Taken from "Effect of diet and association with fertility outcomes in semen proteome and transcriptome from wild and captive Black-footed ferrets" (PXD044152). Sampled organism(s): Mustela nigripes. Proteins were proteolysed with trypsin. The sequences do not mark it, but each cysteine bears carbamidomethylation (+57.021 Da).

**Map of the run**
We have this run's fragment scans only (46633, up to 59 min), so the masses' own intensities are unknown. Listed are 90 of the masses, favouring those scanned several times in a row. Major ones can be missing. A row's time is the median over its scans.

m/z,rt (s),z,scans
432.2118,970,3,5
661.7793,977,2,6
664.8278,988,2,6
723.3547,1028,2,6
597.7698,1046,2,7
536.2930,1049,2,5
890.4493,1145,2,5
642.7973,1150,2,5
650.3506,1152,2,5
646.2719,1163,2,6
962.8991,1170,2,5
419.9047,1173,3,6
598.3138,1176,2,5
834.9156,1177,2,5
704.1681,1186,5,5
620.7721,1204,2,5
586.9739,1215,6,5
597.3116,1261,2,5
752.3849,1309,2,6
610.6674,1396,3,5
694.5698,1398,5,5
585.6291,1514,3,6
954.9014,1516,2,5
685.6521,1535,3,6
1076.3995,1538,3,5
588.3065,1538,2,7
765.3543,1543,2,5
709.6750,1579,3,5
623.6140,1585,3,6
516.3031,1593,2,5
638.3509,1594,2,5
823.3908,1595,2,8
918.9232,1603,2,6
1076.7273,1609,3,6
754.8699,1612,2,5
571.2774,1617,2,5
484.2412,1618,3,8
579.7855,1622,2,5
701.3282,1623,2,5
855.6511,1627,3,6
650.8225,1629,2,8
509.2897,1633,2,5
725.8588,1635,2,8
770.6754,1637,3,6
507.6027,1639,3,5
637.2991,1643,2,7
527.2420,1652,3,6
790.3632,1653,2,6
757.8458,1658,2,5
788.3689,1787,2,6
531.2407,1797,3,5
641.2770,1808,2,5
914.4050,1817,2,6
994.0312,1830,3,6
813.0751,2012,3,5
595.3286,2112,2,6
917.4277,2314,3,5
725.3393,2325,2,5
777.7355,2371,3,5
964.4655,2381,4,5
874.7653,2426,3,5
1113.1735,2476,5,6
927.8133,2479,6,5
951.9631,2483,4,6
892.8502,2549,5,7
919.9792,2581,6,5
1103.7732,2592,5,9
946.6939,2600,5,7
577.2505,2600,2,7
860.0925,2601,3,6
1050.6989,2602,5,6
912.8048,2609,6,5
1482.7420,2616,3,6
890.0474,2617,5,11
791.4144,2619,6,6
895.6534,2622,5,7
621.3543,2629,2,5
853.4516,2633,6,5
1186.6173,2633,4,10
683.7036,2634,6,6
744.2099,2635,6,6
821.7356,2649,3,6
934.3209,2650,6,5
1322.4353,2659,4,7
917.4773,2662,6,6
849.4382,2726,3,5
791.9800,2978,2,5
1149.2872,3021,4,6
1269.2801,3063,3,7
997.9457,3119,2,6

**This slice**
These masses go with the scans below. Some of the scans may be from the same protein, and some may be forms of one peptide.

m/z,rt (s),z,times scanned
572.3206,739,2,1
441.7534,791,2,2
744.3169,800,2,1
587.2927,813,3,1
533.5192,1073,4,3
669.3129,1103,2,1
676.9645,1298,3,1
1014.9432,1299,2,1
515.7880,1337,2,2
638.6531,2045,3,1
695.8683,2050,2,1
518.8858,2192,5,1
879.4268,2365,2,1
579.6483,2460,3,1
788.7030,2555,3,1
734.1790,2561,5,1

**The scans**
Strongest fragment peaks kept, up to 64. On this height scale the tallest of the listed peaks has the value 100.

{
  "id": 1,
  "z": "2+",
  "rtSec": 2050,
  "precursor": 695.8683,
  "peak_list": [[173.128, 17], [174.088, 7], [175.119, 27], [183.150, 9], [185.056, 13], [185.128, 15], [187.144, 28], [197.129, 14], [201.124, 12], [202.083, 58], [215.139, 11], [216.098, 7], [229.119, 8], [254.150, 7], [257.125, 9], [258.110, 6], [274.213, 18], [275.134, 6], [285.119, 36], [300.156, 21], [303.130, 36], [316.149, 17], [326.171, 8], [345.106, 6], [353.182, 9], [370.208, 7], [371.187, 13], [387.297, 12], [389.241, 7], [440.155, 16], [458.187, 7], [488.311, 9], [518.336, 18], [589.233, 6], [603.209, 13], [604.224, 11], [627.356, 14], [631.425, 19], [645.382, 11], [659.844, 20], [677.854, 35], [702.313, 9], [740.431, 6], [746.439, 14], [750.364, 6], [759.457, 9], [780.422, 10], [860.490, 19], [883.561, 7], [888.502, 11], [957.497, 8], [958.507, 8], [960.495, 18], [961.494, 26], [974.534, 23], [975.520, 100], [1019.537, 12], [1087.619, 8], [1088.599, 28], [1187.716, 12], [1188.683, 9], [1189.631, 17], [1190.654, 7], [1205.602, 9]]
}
Peptide call: ALDAMETAVVLEK via the M+1 peak (fairly confident)
From: Ferritin (LOC101691864, A0A8U0UZ34, Mustela putorius)
Fragment assignments:
y3+: 389.241
y4+: 488.311
y7+: 759.457
y8+: 888.502
y9+: 1019.537
y11+: 1205.602
y12++: 659.844
b2+: 185.128
b3+: 300.156
b4+: 371.187
b4-H2O+: 353.182

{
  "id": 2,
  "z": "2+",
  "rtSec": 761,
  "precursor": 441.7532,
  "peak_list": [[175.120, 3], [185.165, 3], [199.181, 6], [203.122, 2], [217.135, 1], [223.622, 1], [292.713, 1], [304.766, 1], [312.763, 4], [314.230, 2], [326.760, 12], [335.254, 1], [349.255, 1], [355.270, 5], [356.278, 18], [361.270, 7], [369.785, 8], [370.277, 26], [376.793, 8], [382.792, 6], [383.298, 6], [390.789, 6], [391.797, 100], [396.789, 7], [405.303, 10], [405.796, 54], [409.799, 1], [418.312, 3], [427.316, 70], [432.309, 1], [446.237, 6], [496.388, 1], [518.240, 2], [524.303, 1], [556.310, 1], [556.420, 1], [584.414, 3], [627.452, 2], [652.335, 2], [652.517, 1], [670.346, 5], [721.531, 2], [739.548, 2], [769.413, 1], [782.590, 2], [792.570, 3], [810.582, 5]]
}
Peptide call: LVNMHLR (fairly confident)
From: Ferritin (LOC101691864, A0A8U0UZ34, Mustela putorius)
Fragment assignments:
y1+: 175.120
y4+: 556.310
y5+: 670.346
y6+: 769.413
a2+: 185.165

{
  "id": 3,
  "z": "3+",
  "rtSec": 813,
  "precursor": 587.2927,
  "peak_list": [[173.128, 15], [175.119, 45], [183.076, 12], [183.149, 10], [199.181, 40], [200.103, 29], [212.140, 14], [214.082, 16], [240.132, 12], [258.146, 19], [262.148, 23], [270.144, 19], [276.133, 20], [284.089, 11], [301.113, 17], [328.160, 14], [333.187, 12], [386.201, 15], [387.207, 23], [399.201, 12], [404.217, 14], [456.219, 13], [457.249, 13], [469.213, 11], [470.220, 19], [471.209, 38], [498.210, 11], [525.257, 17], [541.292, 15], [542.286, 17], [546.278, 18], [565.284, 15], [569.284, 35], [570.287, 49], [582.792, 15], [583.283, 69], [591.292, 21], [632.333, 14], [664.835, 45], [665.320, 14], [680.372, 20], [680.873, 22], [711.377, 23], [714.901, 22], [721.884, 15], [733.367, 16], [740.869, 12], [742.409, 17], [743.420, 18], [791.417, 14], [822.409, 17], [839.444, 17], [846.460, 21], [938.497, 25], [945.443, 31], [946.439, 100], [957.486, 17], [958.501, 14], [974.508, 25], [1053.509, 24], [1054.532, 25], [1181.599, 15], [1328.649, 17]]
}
Peptide call: SGSSLFQDVQKPSHDK (fairly confident)
From: Ferritin (LOC101691864, A0A8U0UZ34, Mustela putorius)
Fragment assignments:
y3+: 399.201
y3++: 200.103
y5+: 583.283
y6+: 711.377
y7+: 839.444
y8+: 938.497
y10+: 1181.599
y10++: 591.292
y11+: 1328.649
y11++: 664.835
y4-NH3+: 469.213
y7-NH3+: 822.409
y10-NH3++: 582.792
b3-H2O+: 214.082
b4-H2O+: 301.113
b14-H2O++: 740.869

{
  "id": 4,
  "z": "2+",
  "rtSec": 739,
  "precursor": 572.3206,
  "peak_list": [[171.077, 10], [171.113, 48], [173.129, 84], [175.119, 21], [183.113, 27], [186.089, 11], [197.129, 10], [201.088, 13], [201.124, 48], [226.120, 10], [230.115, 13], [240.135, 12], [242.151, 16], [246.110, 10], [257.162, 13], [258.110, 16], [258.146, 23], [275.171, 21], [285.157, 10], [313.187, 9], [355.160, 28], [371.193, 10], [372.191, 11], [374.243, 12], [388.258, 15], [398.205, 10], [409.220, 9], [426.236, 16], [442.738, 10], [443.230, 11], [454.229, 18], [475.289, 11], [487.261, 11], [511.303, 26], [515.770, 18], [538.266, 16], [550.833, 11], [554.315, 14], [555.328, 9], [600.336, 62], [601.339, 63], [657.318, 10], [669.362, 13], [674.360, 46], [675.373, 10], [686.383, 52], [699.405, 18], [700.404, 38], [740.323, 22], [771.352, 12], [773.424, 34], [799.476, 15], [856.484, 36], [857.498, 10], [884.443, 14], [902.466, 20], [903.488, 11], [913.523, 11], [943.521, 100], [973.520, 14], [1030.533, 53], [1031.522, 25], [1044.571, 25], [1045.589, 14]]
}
Peptide call: VTSGLNPSIQK (confident)
From: Serine/threonine-protein phosphatase (PPP1CC, M3XSW6, Mustela putorius)
Fragment assignments:
y2+: 275.171
y3+: 388.258
y4+: 475.289
y6+: 686.383
y7+: 799.476
y8+: 856.484
y9+: 943.521
y10+: 1044.571
b2+: 201.124
b7+: 669.362
y2-H2O+: 257.162
y2-NH3+: 258.146
b2-H2O+: 183.113
a2+: 173.129
int(TSG): 246.110
int(GLN): 285.157
int(SGLN): 372.191
int(PSIQ): 426.236
Another precursor seems to contribute: IGAEVYHNLK (2+), giving b2+ 171.113, b3+ 242.151, b4+ 371.193, y3+ 374.243, y4+ 511.303, y5+ 674.360, y9+ 1030.533

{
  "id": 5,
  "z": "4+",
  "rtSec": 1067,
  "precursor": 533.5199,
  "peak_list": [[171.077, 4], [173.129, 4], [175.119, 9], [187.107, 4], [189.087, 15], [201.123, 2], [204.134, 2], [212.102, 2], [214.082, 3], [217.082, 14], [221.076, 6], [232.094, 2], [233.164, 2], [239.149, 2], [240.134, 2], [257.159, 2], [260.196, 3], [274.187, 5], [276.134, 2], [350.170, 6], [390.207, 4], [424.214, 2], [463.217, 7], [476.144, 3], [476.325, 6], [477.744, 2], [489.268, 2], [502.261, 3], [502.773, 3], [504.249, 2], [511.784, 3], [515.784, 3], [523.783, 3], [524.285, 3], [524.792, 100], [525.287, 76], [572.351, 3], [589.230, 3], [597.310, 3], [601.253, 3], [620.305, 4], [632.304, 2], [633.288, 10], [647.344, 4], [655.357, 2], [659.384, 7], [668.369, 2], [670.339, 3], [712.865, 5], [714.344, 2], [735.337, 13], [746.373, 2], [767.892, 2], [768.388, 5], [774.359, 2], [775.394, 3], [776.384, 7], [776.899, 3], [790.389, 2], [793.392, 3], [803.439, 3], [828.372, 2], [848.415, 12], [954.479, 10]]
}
Peptide call: SGSSLFQDVQKPSHDKWGK (fairly confident)
From: Ferritin (LOC101691864, A0A8U0UZ34, Mustela putorius)
Fragment assignments:
y2+: 204.134
y8+: 954.479
y8++: 477.744
y11++: 655.357
y12++: 712.865
y13++: 776.899
b3+: 232.094
y2-NH3+: 187.107
y10-NH3++: 597.310
y13-H2O++: 767.892
y13-NH3++: 768.388
b3-H2O+: 214.082

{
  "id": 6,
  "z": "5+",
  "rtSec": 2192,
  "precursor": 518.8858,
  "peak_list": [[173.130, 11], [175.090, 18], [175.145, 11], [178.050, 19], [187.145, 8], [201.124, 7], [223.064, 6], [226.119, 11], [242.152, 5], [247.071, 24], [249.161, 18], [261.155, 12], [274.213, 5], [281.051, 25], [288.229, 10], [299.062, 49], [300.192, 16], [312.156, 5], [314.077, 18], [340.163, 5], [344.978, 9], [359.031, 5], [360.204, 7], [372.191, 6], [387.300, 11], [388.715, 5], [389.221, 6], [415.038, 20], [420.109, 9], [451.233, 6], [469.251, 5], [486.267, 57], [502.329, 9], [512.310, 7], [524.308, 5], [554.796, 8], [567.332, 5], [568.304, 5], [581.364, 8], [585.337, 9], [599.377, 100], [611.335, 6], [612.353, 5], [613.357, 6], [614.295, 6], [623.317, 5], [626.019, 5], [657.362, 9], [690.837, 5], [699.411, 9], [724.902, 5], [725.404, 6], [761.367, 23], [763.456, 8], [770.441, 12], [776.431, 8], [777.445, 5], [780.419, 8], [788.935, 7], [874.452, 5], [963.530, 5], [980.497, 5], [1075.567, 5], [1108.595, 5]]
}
Peptide call: MATLKDQLIQNLLKEEHVPQNK (fairly confident)
From: L-lactate dehydrogenase (M3YQL8, Mustela putorius)
Fragment assignments:
y2+: 261.155
y3+: 389.221
y4+: 486.267
y5+: 585.337
y8+: 980.497
y9+: 1108.595
y9++: 554.796
y10++: 611.335
y12++: 724.902
y13++: 788.935
y18+++: 725.404
y3-NH3+: 372.191
y4-NH3+: 469.251
y5-NH3+: 568.304
y13-NH3++: 780.419
a2+: 175.090
int(PQN): 340.163

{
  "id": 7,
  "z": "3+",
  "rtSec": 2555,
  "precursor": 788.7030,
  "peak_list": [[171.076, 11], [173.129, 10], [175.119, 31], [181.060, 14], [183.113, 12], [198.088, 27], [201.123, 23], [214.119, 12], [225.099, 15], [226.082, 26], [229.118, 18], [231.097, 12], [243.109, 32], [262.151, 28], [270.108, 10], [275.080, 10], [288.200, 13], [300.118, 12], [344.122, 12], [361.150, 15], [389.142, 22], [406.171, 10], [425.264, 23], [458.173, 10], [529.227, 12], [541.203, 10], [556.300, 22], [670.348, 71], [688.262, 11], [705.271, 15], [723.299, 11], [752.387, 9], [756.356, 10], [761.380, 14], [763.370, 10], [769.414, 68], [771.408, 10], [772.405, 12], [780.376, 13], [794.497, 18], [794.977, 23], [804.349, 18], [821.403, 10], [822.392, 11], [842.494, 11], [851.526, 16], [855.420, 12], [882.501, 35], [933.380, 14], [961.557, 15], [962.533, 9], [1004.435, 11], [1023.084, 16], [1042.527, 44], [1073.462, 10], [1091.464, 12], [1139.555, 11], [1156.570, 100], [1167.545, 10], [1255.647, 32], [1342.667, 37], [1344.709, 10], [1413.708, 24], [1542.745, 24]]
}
Compared with scan 2, the neutral mass is about 1481.60 Da heavier. The peaks in common include scan 2's y1+, y4+, y5+ and y6+.
Peptide call: QNYSTEVEASVNCLVNMHLR (fairly confident)
From: Ferritin (LOC101691864, A0A8U0UZ34, Mustela putorius)
Fragment assignments:
y1+: 175.119
y2+: 288.200
y3+: 425.264
y4+: 556.300
y5+: 670.348
y6+: 769.414
y7+: 882.501
y8+: 1042.527
y9+: 1156.570
y10+: 1255.647
y11+: 1342.667
y12+: 1413.708
y13+: 1542.745
y14++: 821.403
b2+: 243.109
b3+: 406.171
b6+: 723.299
y6-NH3+: 752.387
y9-NH3+: 1139.555
y13-NH3++: 763.370
b2-H2O+: 225.099
b2-NH3+: 226.082
b3-NH3+: 389.142
b6-H2O+: 705.271
b7-H2O+: 804.349
b8-H2O+: 933.380
b9-H2O+: 1004.435
b10-H2O+: 1091.464
int(EV-CO): 201.123
int(VN): 214.119
int(EV): 229.118
int(TE): 231.097
int(NC): 275.080

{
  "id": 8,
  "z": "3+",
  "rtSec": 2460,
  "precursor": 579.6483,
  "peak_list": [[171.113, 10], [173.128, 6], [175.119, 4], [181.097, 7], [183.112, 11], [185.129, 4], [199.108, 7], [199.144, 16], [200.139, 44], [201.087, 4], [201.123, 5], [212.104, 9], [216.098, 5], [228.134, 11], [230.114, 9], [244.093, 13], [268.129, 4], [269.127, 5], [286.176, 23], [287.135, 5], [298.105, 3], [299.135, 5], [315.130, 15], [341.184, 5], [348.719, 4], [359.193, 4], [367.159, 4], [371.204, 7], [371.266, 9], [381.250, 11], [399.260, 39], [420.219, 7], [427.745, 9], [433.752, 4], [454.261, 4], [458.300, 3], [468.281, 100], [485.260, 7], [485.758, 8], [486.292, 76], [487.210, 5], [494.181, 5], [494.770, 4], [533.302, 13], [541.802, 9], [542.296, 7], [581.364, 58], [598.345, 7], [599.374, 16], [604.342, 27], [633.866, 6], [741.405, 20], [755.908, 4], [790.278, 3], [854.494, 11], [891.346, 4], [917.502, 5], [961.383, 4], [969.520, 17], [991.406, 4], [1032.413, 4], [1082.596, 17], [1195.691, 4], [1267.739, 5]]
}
Peptide call: NLNEALLDLHALASSR (confident)
From: Ferritin (LOC101691864, A0A8U0UZ34, Mustela putorius)
Fragment assignments:
y1+: 175.119
y4+: 420.219
y5+: 533.302
y6+: 604.342
y7+: 741.405
y7++: 371.204
y8+: 854.494
y8++: 427.745
y9+: 969.520
y9++: 485.260
y10+: 1082.596
y10++: 541.802
y11+: 1195.691
y11++: 598.345
y12++: 633.866
b2+: 228.134
a2+: 200.139
int(NEA): 315.130
int(LASS): 359.193
y9++ isotope: 485.758

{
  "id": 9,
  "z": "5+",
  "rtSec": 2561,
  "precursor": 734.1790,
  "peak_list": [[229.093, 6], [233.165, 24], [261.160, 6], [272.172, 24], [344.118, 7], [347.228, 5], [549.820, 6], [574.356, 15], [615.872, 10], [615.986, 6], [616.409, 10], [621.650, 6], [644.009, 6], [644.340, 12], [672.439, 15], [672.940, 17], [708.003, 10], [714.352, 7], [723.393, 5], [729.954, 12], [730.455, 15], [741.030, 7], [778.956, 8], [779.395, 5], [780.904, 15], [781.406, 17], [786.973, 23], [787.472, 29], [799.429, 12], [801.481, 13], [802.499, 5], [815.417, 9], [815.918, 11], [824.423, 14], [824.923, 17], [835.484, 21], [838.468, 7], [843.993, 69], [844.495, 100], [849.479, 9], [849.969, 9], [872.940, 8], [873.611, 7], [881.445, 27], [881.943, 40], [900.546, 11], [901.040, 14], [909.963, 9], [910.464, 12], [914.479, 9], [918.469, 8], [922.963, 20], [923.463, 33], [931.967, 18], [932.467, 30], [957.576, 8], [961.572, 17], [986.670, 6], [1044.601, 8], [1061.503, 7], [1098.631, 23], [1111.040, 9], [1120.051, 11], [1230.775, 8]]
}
Peptide call: LGVHPLSCHGWILGEHGDSSVPVWSGVNIAGVSLK via the M+2 peak (tentative)
From: L-lactate dehydrogenase (M3YQL8, Mustela putorius), if the peptide is right
Fragment assignments:
y3+: 347.228
y6+: 574.356
y8+: 801.481
y9+: 900.546
y10+: 957.576
y11+: 1044.601
b21++: 1120.051
b20-H2O++: 1061.503
b21-H2O++: 1111.040

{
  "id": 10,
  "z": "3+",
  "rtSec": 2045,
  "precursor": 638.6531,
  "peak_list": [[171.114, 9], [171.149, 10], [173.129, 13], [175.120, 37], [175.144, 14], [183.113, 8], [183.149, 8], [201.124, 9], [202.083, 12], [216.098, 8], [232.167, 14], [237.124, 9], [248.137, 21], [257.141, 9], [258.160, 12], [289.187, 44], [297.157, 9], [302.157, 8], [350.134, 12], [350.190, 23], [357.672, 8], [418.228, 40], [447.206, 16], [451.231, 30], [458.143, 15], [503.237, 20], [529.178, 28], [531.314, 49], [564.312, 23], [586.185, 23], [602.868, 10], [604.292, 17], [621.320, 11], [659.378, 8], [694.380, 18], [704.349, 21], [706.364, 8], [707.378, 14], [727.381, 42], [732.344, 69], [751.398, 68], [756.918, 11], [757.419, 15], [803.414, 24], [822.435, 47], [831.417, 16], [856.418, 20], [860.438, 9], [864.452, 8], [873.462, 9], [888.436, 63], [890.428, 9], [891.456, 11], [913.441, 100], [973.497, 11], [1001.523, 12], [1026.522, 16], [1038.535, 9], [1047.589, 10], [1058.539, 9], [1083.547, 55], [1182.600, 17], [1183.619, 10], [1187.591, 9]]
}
Peptide call: RVSCTQVGLGEYLFER (confident)
From: Ferritin (LOC101691864, A0A8U0UZ34, Mustela putorius)
Fragment assignments:
y1+: 175.120
y3+: 451.231
y4+: 564.312
y5+: 727.381
y6+: 856.418
y7+: 913.441
y8+: 1026.522
y9+: 1083.547
y10+: 1182.600
y12++: 706.364
b4+: 503.237
b5+: 604.292
b6+: 732.344
b7+: 831.417
b8+: 888.436
b9+: 1001.523
b10+: 1058.539
b11+: 1187.591
b6-H2O++: 357.672
a6+: 704.349
a7+: 803.414
a8+: 860.438
int(GL): 171.114
int(GEY): 350.134

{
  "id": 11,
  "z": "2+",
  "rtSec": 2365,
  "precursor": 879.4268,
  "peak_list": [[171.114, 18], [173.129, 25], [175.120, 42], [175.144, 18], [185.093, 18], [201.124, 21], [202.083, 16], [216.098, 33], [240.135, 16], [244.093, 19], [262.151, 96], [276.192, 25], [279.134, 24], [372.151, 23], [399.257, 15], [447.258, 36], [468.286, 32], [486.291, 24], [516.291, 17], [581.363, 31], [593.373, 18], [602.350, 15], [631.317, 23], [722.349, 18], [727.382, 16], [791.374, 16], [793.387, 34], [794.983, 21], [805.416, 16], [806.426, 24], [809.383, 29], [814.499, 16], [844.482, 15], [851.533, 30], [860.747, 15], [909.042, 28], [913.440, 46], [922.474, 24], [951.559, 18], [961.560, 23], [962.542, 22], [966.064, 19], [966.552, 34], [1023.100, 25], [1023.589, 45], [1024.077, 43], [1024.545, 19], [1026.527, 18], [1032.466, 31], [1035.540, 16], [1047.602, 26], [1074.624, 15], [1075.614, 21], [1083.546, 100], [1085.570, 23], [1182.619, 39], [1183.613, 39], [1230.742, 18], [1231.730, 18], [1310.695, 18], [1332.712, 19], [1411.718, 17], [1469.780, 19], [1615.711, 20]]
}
Against scan 10, the neutral mass is about 156.10 Da lighter. Recurring here: scan 10's y1+, y5+, y7+, y8+, y9+ and y10+.
Peptide call: VSCTQVGLGEYLFER (confident)
From: Ferritin (LOC101691864, A0A8U0UZ34, Mustela putorius)
Fragment assignments:
y1+: 175.120
y5+: 727.382
y7+: 913.440
y8+: 1026.527
y9+: 1083.546
y10+: 1182.619
y11+: 1310.695
y12+: 1411.718
y10+ isotope: 1183.613

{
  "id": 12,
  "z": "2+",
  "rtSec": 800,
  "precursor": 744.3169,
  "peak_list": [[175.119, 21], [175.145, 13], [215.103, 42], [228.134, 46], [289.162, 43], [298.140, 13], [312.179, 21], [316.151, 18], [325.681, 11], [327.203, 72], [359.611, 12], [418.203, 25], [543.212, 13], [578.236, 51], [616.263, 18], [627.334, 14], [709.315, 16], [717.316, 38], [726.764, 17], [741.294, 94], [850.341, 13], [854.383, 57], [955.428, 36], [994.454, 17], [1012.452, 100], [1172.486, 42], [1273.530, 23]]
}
Peptide call: VDTCGTLYCEGGR (confident)
From: Disintegrin and metalloproteinase domain-containing protein 8 isoform X1 (ADAM8, A0A8U0NPT7, Mustela putorius)
Fragment assignments:
y1+: 175.119
y3+: 289.162
y4+: 418.203
y5+: 578.236
y6+: 741.294
y7+: 854.383
y8+: 955.428
y9+: 1012.452
y10+: 1172.486
y11+: 1273.530
b2+: 215.103
b3+: 316.151
y9-H2O+: 994.454
b3-H2O+: 298.140

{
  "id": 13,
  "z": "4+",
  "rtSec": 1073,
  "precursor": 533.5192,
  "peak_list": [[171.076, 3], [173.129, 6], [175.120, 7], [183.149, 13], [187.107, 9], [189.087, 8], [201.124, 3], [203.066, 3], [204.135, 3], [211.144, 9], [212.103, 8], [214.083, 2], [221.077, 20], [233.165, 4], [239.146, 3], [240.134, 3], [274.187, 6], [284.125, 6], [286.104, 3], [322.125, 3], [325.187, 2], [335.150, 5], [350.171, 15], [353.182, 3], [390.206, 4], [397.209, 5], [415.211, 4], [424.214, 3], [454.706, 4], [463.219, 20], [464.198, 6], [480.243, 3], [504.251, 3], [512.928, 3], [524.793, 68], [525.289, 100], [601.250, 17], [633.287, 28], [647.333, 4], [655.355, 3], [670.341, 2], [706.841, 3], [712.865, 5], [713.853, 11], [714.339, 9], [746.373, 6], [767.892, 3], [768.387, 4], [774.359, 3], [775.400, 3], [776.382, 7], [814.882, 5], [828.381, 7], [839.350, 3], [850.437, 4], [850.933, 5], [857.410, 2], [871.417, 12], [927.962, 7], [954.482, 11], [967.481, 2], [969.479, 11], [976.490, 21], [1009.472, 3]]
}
The same precursor as scan 5 and at about the same time. Shared peaks include that scan's y2+, y8+, y11++ and y12++.
Peptide call: SGSSLFQDVQKPSHDKWGK (fairly confident)
From: Ferritin (LOC101691864, A0A8U0UZ34, Mustela putorius)
Fragment assignments:
y2+: 204.135
y3+: 390.206
y7+: 857.410
y8+: 954.482
y11++: 655.355
y12++: 712.865
y14++: 850.437
b16++: 871.417
y2-NH3+: 187.107
y13-H2O++: 767.892
y13-NH3++: 768.387
b3-H2O+: 214.083
y14++ isotope: 850.933

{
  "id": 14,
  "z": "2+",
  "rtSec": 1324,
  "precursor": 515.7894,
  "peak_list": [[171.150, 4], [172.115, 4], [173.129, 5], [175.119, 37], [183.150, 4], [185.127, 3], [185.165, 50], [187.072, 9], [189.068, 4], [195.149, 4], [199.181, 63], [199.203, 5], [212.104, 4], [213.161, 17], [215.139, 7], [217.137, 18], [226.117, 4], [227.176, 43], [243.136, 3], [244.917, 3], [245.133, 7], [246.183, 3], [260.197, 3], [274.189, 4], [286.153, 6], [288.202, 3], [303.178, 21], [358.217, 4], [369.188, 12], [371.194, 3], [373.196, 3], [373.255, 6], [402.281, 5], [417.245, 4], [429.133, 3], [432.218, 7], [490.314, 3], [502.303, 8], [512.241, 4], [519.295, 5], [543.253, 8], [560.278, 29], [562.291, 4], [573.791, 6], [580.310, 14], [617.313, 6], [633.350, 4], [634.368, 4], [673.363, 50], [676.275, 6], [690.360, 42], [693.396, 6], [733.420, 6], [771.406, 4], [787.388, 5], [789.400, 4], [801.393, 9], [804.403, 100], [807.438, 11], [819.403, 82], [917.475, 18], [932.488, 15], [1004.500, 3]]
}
Peptide call: LLMLQEQR (confident)
From: Ferritin (LOC101691864, A0A8U0UZ34, Mustela putorius)
Fragment assignments:
y1+: 175.119
y2+: 303.178
y3+: 432.218
y4+: 560.278
y5+: 673.363
y6+: 804.403
y7+: 917.475
b2+: 227.176
b3+: 358.217
y2-NH3+: 286.153
y4-NH3+: 543.253
y6-NH3+: 787.388
a2+: 199.181
int(LM-CO): 217.137
int(LM): 245.133
int(LQE): 371.194

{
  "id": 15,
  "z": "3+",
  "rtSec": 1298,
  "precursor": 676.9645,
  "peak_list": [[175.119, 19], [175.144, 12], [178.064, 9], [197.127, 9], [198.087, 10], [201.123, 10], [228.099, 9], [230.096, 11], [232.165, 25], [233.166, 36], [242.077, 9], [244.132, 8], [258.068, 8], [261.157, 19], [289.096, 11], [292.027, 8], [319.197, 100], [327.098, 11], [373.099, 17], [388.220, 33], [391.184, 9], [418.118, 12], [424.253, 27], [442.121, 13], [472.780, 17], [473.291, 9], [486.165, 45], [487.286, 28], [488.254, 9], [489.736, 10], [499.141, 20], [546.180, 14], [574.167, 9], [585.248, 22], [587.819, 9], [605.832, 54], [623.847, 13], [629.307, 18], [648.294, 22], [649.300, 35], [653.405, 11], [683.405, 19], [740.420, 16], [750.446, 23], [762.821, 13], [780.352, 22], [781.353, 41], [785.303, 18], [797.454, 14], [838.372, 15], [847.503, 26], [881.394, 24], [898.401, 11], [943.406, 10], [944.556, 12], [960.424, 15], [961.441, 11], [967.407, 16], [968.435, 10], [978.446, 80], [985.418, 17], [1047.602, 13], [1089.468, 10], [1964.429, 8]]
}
Peptide call: FLSSAPCCQPTMSCQVR (fairly confident)
From: Ferritin (LOC101691864, A0A8U0UZ34, Mustela putorius)
Fragment assignments:
y1+: 175.119
y5+: 649.300
y6+: 780.352
y7+: 881.394
y8+: 978.446
y8++: 489.736
b2+: 261.157
y8-H2O+: 960.424
y8-NH3+: 961.441
y9-NH3+: 1089.468
b5-H2O+: 488.254
a2+: 233.166
int(PCC): 418.118
int(PCCQ): 546.180

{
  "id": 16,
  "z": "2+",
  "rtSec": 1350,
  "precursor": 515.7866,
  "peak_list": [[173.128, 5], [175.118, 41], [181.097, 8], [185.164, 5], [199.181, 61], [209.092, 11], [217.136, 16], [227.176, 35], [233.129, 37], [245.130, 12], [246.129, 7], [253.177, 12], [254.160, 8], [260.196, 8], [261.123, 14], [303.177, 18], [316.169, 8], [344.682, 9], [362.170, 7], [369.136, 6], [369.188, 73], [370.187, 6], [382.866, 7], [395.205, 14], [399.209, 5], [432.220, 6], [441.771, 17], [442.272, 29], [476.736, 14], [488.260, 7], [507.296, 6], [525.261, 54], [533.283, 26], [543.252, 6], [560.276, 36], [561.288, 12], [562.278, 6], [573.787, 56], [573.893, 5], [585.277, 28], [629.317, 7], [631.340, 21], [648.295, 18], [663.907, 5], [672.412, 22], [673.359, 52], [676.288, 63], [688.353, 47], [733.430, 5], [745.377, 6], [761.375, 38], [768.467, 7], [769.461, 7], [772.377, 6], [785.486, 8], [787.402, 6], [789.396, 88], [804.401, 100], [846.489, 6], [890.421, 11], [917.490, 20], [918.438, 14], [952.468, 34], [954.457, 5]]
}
The same precursor as scan 14 and at about the same time. Recurring here: scan 14's b2+, y1+, y2+, y3+, y4+, y5+, y6+ and y7+.
Peptide call: LLMLQEQR (fairly confident)
From: Ferritin (LOC101691864, A0A8U0UZ34, Mustela putorius)
Fragment assignments:
y1+: 175.118
y2+: 303.177
y3+: 432.220
y4+: 560.276
y5+: 673.359
y6+: 804.401
y7+: 917.490
b2+: 227.176
y4-NH3+: 543.252
a2+: 199.181

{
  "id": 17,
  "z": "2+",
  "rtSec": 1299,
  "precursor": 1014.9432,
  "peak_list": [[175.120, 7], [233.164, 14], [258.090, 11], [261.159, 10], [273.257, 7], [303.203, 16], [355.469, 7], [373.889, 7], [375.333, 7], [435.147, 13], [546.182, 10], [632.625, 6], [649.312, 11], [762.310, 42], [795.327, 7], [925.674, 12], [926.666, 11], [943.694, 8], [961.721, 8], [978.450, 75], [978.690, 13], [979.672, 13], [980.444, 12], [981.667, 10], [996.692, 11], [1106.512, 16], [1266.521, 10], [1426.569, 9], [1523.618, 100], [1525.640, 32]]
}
Same neutral mass as scan 15, at another charge and at about the same time. Recurring here: scan 15's b2+, y1+, y5+ and y8+.
Peptide call: FLSSAPCCQPTMSCQVR (confident)
From: Ferritin (LOC101691864, A0A8U0UZ34, Mustela putorius)
Fragment assignments:
y1+: 175.120
y5+: 649.312
y8+: 978.450
y9+: 1106.512
y10+: 1266.521
y11+: 1426.569
y12+: 1523.618
y12++: 762.310
b2+: 261.159
a2+: 233.164
int(PC): 258.090
int(PCCQ): 546.182

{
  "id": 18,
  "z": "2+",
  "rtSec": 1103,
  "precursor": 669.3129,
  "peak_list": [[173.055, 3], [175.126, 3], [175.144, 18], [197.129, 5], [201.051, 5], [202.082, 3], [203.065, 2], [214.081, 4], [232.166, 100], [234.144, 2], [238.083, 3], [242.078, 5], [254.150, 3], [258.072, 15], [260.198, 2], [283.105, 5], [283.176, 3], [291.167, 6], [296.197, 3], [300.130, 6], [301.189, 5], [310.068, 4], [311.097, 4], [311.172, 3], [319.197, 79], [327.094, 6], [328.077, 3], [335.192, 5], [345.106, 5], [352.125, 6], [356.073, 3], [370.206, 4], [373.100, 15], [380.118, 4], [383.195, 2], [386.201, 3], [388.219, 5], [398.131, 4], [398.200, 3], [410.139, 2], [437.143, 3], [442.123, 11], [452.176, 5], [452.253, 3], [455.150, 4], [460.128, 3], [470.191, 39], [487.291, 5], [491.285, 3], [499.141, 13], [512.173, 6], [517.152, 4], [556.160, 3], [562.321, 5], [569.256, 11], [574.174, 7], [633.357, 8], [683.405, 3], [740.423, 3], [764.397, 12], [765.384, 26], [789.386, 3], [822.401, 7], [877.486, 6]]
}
Peptide call: EGGGCIMAASIGSK (fairly confident)
From: Disintegrin and metalloproteinase domain-containing protein 8 isoform X1 (ADAM8, A0A8U0NPT7, Mustela putorius)
Fragment assignments:
y2+: 234.144
y3+: 291.167
y5+: 491.285
y6+: 562.321
y7+: 633.357
y8+: 764.397
y9+: 877.486
b4-H2O+: 283.105

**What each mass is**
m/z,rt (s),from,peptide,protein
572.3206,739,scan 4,VTSGLNPSIQK,PPP1CC
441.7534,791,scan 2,LVNMHLR,Ferritin (A0A8U0UZ34)
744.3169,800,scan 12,VDTCGTLYCEGGR,ADAM8
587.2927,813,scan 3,SGSSLFQDVQKPSHDK,Ferritin (A0A8U0UZ34)
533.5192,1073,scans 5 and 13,SGSSLFQDVQKPSHDKWGK,Ferritin (A0A8U0UZ34)
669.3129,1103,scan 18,EGGGCIMAASIGSK,ADAM8
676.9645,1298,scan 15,FLSSAPCCQPTMSCQVR,Ferritin (A0A8U0UZ34)
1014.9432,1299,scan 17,FLSSAPCCQPTMSCQVR,Ferritin (A0A8U0UZ34)
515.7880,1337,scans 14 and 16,LLMLQEQR,Ferritin (A0A8U0UZ34)
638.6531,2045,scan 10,RVSCTQVGLGEYLFER,Ferritin (A0A8U0UZ34)
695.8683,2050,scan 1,ALDAMETAVVLEK via the M+1 peak,Ferritin (A0A8U0UZ34)
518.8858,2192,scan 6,MATLKDQLIQNLLKEEHVPQNK,L-lactate dehydrogenase (M3YQL8)
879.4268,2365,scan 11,VSCTQVGLGEYLFER,Ferritin (A0A8U0UZ34)
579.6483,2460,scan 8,NLNEALLDLHALASSR,Ferritin (A0A8U0UZ34)
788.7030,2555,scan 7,QNYSTEVEASVNCLVNMHLR,Ferritin (A0A8U0UZ34)
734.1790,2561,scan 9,LGVHPLSCHGWILGEHGDSSVPVWSGVNIAGVSLK via the M+2 peak (uncertain),"L-lactate dehydrogenase (M3YQL8), if the peptide is right"

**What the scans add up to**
- Scans 1, 2, 3, 5, 7, 8, 10, 11, 13, 14, 15, 16 and 17: 10 peptides of Ferritin (LOC101691864, A0A8U0UZ34, Mustela putorius). These scans cover residues 71-107, 147-202 and 235-250 of its 265 residues.
- Scans 12 and 18: 2 peptides of Disintegrin and metalloproteinase domain-containing protein 8 isoform X1 (ADAM8, A0A8U0NPT7, Mustela putorius). These scans cover residues 356-369 and 548-560 of its 825 residues.